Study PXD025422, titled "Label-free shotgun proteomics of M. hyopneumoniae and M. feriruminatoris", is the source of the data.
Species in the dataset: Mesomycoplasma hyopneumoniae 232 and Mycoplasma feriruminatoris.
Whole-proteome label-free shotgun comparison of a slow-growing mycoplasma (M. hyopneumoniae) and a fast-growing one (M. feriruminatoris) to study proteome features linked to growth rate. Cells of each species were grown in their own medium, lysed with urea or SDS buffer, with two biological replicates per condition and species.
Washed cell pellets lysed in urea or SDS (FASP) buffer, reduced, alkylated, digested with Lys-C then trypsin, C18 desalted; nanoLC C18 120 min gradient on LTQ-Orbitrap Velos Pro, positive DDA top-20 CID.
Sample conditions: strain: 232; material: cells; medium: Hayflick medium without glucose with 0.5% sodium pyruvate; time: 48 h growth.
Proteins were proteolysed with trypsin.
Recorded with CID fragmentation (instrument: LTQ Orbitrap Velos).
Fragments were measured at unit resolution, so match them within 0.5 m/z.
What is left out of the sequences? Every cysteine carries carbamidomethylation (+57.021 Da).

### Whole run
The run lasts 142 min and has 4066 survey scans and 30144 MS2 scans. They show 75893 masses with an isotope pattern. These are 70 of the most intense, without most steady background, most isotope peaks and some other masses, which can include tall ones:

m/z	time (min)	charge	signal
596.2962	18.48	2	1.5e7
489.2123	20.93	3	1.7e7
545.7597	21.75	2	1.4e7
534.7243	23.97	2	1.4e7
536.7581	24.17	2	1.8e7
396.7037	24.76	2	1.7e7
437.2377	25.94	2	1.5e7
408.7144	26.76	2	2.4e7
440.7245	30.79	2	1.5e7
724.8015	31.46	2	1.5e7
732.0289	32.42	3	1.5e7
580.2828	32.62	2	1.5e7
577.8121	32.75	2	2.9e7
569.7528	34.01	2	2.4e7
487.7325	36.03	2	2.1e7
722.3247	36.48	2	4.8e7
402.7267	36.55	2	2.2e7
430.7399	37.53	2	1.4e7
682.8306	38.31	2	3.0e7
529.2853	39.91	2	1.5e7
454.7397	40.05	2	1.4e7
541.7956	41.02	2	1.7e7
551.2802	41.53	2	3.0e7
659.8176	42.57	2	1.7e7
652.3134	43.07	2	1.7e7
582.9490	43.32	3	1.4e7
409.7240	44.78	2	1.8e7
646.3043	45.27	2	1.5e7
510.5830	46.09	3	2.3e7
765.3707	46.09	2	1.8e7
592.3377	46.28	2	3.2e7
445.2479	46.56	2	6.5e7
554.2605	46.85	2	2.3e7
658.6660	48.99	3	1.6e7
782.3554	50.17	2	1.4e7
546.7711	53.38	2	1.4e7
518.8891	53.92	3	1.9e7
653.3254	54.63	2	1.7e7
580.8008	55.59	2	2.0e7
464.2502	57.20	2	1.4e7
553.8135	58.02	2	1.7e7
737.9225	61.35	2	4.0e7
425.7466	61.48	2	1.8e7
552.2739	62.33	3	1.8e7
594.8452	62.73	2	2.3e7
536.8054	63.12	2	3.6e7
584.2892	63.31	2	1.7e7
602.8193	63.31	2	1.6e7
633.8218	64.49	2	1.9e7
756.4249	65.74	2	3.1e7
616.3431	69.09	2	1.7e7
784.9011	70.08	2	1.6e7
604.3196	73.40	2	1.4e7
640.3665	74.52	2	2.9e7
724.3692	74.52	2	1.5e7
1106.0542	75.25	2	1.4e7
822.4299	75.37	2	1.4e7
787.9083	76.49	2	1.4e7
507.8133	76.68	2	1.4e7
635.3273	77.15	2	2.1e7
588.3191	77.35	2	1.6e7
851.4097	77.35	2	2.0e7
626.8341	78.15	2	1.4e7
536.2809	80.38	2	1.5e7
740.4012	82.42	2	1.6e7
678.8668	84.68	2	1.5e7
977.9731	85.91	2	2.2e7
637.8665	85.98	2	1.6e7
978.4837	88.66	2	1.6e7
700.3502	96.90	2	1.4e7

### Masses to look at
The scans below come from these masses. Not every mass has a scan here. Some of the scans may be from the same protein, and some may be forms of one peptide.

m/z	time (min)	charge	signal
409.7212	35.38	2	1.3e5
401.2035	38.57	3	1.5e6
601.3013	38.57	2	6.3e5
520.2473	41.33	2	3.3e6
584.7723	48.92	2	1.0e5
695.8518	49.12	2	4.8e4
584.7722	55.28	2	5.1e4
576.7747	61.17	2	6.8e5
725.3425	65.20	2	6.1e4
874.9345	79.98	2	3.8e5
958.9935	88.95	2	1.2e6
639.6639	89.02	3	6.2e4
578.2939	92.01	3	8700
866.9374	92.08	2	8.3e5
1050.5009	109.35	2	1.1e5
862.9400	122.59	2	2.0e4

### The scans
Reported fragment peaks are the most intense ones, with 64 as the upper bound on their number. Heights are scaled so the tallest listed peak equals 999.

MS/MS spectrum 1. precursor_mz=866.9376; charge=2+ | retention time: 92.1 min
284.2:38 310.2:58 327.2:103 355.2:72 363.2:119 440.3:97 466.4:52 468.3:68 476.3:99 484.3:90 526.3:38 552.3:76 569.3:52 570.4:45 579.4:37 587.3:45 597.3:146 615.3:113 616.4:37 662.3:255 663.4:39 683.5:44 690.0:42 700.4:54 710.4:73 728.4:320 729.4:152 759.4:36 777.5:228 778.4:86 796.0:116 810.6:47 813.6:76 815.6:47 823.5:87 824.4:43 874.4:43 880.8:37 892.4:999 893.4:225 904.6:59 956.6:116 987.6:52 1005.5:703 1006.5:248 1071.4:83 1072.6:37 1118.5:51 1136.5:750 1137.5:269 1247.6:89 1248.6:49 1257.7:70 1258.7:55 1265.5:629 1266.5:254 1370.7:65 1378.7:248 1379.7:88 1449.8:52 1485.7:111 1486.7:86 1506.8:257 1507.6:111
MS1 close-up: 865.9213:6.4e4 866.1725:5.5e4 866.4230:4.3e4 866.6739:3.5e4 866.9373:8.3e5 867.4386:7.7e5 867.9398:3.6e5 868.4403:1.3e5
First choice: LLGALEMIDDGEIDTK [firm, 99%]
Annotated peaks:
ion	m/z
b3	284.2
a4	327.2
b4	355.2
y3	363.2
a5	440.3
b5	468.3
y4	476.3
a6	569.3
b6-H2O	579.4
y5-H2O	587.3
b6	597.3
y6	662.3
y6 isotope	663.4
y12^2	690.0
a7	700.4
b7-H2O	710.4
b7	728.4
b7 isotope	729.4
y7-H2O	759.4
y7	777.5
y7 isotope	778.4
y15^2	810.6
a8	813.6
b8-H2O	823.5
b8-H2O isotope	824.4
y8-H2O	874.4
y8	892.4
y8 isotope	893.4
b9	956.6
y9-H2O	987.6
y9	1005.5
y9 isotope	1006.5
y10-H2O	1118.5
y10	1136.5
y10 isotope	1137.5
y11-H2O	1247.6
b12	1257.7
b12 isotope	1258.7
y11	1265.5
y11 isotope	1266.5
b13	1370.7
y12	1378.7
y12 isotope	1379.7
y13	1449.8
b14	1485.7
b14 isotope	1486.7
y14	1506.8
y14 isotope	1507.6

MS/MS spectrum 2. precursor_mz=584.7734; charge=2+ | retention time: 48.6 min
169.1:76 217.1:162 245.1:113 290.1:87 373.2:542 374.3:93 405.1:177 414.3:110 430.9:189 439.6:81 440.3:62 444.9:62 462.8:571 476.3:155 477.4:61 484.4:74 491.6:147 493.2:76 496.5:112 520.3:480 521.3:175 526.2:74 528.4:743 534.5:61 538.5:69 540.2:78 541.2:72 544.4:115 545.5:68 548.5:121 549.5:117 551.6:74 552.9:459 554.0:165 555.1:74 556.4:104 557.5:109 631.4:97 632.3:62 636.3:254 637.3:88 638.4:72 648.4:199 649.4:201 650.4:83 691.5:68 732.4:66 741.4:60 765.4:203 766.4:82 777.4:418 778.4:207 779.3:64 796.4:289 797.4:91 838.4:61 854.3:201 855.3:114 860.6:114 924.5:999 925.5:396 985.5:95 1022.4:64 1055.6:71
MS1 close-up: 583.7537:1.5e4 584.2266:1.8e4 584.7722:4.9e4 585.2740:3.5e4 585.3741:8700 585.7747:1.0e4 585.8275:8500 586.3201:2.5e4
First choice: LMM[Oxidation]EQFPEK [firm, 99%]
Annotated peaks:
ion	m/z
a2	217.1
b2	245.1
y3	373.2
y7^2	462.8
a4	493.2
y4	520.3
y8^2	528.4
y5-NH3 or b5-H2O	631.4
y5	648.4
b5	649.4
b5 isotope	650.4
y6	777.4
b6	796.4
b6 isotope	797.4
y7	924.5
y7 isotope	925.5
b8	1022.4
y8	1055.6

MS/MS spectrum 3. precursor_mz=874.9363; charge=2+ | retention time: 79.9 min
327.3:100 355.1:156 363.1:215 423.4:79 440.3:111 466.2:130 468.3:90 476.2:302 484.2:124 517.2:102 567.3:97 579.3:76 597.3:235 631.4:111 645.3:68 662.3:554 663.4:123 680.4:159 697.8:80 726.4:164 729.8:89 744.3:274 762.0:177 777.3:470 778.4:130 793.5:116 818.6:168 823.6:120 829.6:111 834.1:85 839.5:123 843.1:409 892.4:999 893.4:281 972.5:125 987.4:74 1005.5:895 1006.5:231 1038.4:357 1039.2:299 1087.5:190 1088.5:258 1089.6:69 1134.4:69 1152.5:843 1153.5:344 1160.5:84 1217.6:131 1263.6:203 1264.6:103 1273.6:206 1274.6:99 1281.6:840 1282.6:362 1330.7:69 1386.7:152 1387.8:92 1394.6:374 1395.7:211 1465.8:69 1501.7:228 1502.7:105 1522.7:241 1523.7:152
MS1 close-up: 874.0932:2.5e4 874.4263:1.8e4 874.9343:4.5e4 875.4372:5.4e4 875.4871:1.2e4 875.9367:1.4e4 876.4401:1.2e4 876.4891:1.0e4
Relative to scan 1, the neutral mass is about 16.00 Da heavier. The peaks in common include scan 1's b5, b6, y3, y4, y6, y7, y8 and y9. Shifted by that mass: scan 1's b7 to 744.3, b9 to 972.5, b12 to 1273.6, b13 to 1386.7, b14 to 1501.7.
First choice: LLGALEM[Oxidation]IDDGEIDTK [firm, 99%]
Annotated peaks:
ion	m/z
a4	327.3
y3	363.1
a5	440.3
b5	468.3
y4	476.2
b6-H2O	579.3
b6	597.3
y6-NH3	645.3
y6	662.3
y6 isotope	663.4
y12^2	697.8
b7-H2O	726.4
b7	744.3
y14^2	762.0
y7	777.3
y7 isotope	778.4
y15^2	818.6
b8-H2O	839.5
y8	892.4
y8 isotope	893.4
b9	972.5
y9-H2O	987.4
y9	1005.5
y9 isotope	1006.5
b10	1087.5
y10-H2O	1134.4
y10	1152.5
y10 isotope	1153.5
b12	1273.6
b12 isotope	1274.6
y11	1281.6
y11 isotope	1282.6
b13	1386.7
b13 isotope	1387.8
y12	1394.6
y12 isotope	1395.7
y13	1465.8
b14	1501.7
b14 isotope	1502.7
y14	1522.7
y14 isotope	1523.7

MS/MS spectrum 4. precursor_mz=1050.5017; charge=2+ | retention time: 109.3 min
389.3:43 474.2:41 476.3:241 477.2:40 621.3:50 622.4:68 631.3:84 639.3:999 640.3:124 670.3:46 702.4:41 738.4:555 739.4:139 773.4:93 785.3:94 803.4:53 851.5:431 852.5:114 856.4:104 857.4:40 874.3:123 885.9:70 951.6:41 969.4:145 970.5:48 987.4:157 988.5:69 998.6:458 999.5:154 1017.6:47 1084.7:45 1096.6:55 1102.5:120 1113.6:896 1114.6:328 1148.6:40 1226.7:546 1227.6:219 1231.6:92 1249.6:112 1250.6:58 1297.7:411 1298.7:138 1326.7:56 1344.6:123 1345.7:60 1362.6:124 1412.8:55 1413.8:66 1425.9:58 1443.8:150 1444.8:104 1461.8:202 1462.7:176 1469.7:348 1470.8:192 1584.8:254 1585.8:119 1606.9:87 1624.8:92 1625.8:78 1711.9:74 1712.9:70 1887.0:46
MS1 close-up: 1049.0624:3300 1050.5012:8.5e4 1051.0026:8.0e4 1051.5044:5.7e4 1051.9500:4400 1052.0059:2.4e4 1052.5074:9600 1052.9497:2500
First choice: TLDWDGDALDFLVYSNQK [firm, 99%]
Annotated peaks:
ion	m/z
y3	389.3
y4	476.3
y4 isotope	477.2
y5-H2O	621.3
y5-NH3	622.4
b5	631.3
y5	639.3
y5 isotope	640.3
b6-H2O	670.3
y6	738.4
y6 isotope	739.4
b7-H2O	785.3
b7	803.4
y7	851.5
y7 isotope	852.5
b8-H2O	856.4
b8-H2O isotope	857.4
b8	874.3
y15^2	885.9
b9-H2O	969.4
b9	987.4
b9 isotope	988.5
y8	998.6
y8 isotope	999.5
y9-NH3	1096.6
b10	1102.5
y9	1113.6
y9 isotope	1114.6
y10	1226.7
y10 isotope	1227.6
b11-H2O	1231.6
b11	1249.6
b11 isotope	1250.6
y11	1297.7
y11 isotope	1298.7
b12-H2O	1344.6
b12-H2O isotope	1345.7
b12	1362.6
y12	1412.8
b13-H2O	1443.8
b13-H2O isotope	1444.8
b13	1461.8
b13 isotope	1462.7
y13	1469.7
y13 isotope	1470.8
y14	1584.8
y14 isotope	1585.8
b14-H2O	1606.9
b14	1624.8
b14 isotope	1625.8
b15	1711.9
b15 isotope	1712.9

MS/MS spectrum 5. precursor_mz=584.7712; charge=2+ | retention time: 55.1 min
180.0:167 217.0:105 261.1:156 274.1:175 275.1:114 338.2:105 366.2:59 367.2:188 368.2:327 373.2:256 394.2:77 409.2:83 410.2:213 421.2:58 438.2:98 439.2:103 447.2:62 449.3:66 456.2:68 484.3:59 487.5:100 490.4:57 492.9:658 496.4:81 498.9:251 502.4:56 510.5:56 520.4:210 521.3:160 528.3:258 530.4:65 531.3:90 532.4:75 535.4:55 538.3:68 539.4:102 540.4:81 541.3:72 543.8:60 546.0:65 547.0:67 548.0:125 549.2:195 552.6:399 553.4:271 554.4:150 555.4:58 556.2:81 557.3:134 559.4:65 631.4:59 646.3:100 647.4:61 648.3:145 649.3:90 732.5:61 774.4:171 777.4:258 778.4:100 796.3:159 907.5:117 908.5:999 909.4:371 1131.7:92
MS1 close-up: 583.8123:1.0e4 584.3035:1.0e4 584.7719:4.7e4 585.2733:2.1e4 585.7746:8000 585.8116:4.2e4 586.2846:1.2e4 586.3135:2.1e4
Same precursor as scan 2, but 7 min later. A modification may sit on another residue here, which would move the fragments between the two sites. Recurring here: scan 2's b5, b6, y3, y4, y5, y6 and y8^2.
First choice: LM[Oxidation]MEQFPEK [firm, 99%]
Annotated peaks:
ion	m/z
b2	261.1
y3	373.2
y4-H2O	502.4
y4	520.4
y8^2	528.3
y5	648.3
b5	649.3
y6	777.4
b6	796.3
y7	908.5
y7 isotope	909.4

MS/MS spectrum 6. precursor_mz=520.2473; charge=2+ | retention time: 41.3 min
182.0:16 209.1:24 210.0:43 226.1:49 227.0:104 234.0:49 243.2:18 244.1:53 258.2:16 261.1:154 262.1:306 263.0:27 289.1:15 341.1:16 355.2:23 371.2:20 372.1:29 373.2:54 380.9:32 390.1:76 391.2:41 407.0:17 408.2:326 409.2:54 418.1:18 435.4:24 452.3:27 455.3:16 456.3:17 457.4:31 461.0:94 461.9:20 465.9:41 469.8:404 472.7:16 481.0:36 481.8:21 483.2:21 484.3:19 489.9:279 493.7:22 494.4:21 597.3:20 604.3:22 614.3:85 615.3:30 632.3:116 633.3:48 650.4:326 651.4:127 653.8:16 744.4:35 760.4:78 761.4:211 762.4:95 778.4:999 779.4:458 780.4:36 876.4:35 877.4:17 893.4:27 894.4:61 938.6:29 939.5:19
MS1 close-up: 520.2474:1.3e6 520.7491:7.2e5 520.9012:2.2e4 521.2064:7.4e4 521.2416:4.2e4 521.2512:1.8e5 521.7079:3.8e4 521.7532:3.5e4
First choice: TCQELFNK [firm, 99%]
Annotated peaks:
ion	m/z
y2	261.1
b2	262.1
b3-H2O	372.1
b3-NH3	373.2
b3	390.1
y3	408.2
y3 isotope	409.2
y7-H2O^2	461.0
y7^2	469.8
b5-H2O	614.3
b5	632.3
y5	650.4
y5 isotope	651.4
y6-H2O	760.4
y6-NH3 or b6-H2O	761.4
y6	778.4
b7-NH3	876.4
b7-NH3 isotope	877.4
b7	893.4
y7	938.6
y7 isotope	939.5

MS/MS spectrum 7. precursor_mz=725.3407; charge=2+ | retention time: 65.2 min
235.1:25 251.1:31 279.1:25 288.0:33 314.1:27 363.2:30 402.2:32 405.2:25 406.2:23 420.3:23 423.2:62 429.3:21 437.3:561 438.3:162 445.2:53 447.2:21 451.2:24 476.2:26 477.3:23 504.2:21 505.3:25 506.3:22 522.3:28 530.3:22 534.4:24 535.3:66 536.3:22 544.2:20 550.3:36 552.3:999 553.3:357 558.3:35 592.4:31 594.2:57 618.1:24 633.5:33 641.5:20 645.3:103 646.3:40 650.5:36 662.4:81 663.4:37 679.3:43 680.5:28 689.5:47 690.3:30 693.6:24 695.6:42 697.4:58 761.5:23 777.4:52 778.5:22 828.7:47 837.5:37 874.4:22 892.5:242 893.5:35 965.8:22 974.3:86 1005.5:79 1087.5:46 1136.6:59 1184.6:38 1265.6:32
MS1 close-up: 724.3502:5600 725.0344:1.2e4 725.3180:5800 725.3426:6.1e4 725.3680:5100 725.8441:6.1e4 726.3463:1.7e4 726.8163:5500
Compared with scan 1, this peptide measures about 283.19 Da lighter. Shared peaks include that scan's y3, y4, y6, y7, y8, y9, y10 and y11. Moved by the same mass: scan 1's b6 to 314.1 (b3 here), b7 to 445.2 (b4 here), b12 to 974.3 (b9 here), b13 to 1087.5 (b10 here).
First choice: ALEMIDDGEIDTK [firm, 99%]
Annotated peaks:
ion	m/z
b3	314.1
y3	363.2
b4	445.2
y4	476.2
a5	530.3
b5	558.3
y6-NH3 or a6	645.3
y6	662.4
y6 isotope	663.4
y7	777.4
y7 isotope	778.5
y8-H2O	874.4
y8	892.5
y8 isotope	893.5
b9	974.3
y9	1005.5
b10	1087.5
y10	1136.6
b11-H2O	1184.6
y11	1265.6

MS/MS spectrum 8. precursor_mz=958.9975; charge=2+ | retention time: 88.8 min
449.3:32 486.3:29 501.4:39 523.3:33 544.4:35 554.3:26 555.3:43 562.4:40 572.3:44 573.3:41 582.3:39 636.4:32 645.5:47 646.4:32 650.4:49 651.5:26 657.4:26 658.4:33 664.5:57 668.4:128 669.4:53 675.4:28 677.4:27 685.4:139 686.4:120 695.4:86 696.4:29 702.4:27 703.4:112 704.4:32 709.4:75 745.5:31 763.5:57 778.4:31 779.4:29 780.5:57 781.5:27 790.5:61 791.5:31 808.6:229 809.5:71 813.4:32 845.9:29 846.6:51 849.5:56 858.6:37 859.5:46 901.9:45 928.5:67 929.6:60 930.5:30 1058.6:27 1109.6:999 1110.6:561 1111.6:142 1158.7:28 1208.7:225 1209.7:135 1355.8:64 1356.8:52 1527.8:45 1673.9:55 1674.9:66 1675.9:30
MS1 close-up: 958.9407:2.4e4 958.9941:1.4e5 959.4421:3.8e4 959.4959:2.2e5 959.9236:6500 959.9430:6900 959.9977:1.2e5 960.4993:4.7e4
First choice: ILYGDFVYPANYGSIPK [firm, 99%]
Annotated peaks:
ion	m/z
y5	501.4
b5-H2O	544.4
y10^2	555.3
b5	562.4
y6	664.5
b6	709.4
y7	778.4
a7	780.5
b7-H2O	790.5
b7-H2O isotope	791.5
b7	808.6
b7 isotope	809.5
y8	849.5
y9-H2O	928.5
y10	1109.6
y10 isotope	1110.6
y11	1208.7
y11 isotope	1209.7
y12	1355.8
y12 isotope	1356.8
y14	1527.8

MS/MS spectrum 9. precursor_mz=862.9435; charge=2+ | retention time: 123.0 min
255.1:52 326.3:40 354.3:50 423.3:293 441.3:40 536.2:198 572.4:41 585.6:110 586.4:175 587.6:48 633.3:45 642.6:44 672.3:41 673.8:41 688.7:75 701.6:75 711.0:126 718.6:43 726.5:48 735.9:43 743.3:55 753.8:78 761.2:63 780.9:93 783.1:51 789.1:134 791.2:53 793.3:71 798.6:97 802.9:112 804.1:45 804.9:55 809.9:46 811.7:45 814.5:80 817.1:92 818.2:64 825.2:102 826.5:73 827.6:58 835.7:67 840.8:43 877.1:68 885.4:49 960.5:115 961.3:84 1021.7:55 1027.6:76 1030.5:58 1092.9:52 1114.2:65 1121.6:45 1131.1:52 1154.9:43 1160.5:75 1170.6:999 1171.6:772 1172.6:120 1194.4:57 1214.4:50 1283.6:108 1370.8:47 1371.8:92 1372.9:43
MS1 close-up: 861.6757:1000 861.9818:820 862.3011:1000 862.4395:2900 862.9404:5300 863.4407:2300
First choice: no peptide assigned

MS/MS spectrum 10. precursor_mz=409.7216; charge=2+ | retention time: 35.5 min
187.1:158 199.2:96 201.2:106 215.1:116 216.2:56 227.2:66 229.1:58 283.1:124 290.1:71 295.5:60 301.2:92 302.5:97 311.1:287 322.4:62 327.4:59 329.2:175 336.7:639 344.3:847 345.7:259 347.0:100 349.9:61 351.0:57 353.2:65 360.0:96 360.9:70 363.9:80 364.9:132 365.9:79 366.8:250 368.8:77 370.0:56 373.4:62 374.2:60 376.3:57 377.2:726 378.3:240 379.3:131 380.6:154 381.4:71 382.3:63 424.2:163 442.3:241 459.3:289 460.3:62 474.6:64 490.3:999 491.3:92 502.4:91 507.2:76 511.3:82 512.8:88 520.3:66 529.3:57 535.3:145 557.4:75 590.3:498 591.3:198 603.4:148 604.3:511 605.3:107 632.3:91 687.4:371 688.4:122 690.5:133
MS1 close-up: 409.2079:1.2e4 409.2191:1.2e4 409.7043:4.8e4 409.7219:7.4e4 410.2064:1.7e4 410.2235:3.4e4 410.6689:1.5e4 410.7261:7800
First choice: GASLISDR [firm, 99%]
Annotated peaks:
ion	m/z
b3	216.2
y2	290.1
b4-H2O	311.1
b4	329.2
y6^2	345.7
y3	377.2
y3 isotope	378.3
b5-H2O	424.2
b5	442.3
y4	490.3
y4 isotope	491.3
b6-H2O	511.3
b6	529.3
y5	603.4
y6	690.5

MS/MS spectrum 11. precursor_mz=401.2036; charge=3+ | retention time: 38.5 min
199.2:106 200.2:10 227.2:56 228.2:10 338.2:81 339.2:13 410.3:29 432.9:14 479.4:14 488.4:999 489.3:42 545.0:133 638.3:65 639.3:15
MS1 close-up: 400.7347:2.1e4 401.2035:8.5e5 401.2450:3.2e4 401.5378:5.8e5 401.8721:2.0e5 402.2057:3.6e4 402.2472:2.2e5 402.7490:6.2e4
First choice: LIGVHNDDYR [good, 90%]
Annotated peaks:
ion	m/z
a2	199.2
b2	227.2
y2	338.2
y6^2	410.3
y8^2	488.4
y9^2	545.0

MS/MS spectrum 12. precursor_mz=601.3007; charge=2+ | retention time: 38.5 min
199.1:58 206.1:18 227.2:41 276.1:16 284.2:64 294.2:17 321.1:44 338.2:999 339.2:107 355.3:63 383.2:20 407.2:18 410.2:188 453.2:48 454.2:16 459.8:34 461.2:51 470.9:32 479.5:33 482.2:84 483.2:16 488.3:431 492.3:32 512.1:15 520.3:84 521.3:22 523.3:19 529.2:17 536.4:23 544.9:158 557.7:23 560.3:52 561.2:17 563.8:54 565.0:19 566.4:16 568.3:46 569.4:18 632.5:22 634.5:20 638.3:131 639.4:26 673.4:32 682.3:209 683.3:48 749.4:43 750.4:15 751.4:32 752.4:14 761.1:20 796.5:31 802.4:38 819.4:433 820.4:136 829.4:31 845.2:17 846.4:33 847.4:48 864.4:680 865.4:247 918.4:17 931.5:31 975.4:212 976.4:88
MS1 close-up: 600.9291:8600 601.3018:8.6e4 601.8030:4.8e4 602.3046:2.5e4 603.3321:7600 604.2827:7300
Same neutral mass as scan 11, in a different charge state and at about the same time. The peaks in common include scan 11's b2, y2, y6^2, y8^2 and y9^2.
First choice: LIGVHNDDYR [firm, 99%]
Annotated peaks:
ion	m/z
a2	199.1
b2	227.2
b3	284.2
y2-NH3	321.1
y2	338.2
a4	355.3
y6^2	410.2
y3	453.2
y3 isotope	454.2
y7^2	459.8
y8^2	488.3
b5	520.3
b5 isotope	521.3
y9^2	544.9
y4	568.3
y4 isotope	569.4
y5	682.3
y5 isotope	683.3
b7	749.4
b7 isotope	750.4
y6	819.4
y6 isotope	820.4
b8-H2O	846.4
b8-NH3	847.4
b8	864.4
b8 isotope	865.4
y8	975.4
y8 isotope	976.4

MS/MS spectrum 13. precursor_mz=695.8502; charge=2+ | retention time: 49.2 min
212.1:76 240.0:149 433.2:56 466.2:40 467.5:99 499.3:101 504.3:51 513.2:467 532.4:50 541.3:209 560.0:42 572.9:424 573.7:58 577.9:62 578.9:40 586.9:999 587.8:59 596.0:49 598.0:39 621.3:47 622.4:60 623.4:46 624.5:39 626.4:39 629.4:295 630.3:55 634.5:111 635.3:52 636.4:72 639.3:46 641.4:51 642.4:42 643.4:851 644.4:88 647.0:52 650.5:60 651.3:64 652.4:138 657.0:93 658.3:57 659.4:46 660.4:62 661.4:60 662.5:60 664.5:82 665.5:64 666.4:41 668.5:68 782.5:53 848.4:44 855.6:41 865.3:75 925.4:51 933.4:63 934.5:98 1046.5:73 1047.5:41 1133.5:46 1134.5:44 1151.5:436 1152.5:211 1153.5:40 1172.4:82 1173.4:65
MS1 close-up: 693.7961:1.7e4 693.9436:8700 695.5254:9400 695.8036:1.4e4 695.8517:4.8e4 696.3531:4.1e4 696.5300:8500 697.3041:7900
First choice: not identified

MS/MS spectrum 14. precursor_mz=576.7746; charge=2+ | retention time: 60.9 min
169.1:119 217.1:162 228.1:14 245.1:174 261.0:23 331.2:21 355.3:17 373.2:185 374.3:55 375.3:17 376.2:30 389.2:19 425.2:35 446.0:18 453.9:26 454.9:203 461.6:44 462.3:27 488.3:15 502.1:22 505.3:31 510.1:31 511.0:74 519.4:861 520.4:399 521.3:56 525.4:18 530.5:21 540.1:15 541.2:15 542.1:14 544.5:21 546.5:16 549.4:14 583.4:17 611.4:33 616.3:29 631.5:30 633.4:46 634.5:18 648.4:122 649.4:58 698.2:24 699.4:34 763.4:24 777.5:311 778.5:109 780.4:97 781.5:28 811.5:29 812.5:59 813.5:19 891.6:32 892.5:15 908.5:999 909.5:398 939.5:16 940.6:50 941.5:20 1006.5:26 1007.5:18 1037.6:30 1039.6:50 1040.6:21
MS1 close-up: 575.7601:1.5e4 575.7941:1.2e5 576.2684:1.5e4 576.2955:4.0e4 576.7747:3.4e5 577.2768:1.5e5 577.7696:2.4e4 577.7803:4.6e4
Against scan 5, the neutral mass is about 15.99 Da lighter. The peaks in common include scan 5's y3, y4, y5, y6 and y7. Shifted by that mass: scan 5's b2 to 245.1, b5 to 633.4, b6 to 780.4.
First choice: LMMEQFPEK [firm, 99%]
Annotated peaks:
ion	m/z
a2	217.1
b2	245.1
y3	373.2
y3 isotope	374.3
b3	376.2
y7^2	454.9
b4	505.3
y4	520.4
y4 isotope	521.3
b5-NH3	616.3
y5-NH3	631.5
b5	633.4
b5 isotope	634.5
y5	648.4
y5 isotope	649.4
b6-NH3	763.4
y6	777.5
y6 isotope	778.5
b6	780.4
b6 isotope	781.5
y7-NH3	891.6
y7-NH3 isotope	892.5
y7	908.5
y7 isotope	909.5
b8	1006.5
b8 isotope	1007.5
y8	1039.6
y8 isotope	1040.6

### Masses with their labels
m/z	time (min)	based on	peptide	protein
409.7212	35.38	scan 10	GASLISDR	-
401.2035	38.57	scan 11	LIGVHNDDYR	ppa
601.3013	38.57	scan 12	LIGVHNDDYR	ppa
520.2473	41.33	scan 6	TCQELFNK	ppa
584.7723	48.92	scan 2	LMM[Oxidation]EQFPEK	ppa
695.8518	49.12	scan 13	unknown	-
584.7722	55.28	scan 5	LM[Oxidation]MEQFPEK	ppa
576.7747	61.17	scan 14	LMMEQFPEK	ppa
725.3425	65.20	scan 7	ALEMIDDGEIDTK	ppa
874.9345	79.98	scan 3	LLGALEM[Oxidation]IDDGEIDTK	ppa
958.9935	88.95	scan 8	ILYGDFVYPANYGSIPK	ppa
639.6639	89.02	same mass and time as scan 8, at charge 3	ILYGDFVYPANYGSIPK	ppa
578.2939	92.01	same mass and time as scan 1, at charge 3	LLGALEMIDDGEIDTK	ppa
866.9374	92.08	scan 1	LLGALEMIDDGEIDTK	ppa
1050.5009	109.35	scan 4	TLDWDGDALDFLVYSNQK	ppa
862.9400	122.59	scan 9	unknown	-

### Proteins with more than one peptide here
- Scans 1, 2, 3, 4, 5, 6, 7, 8, 11, 12 and 14: 7 peptides of Inorganic pyrophosphatase (ppa, Q5ZZT5, Mesomycoplasma hyopneumoniae). These scans cover residues 34-68, 79-104, 155-162 and 174-182 of its 185 residues.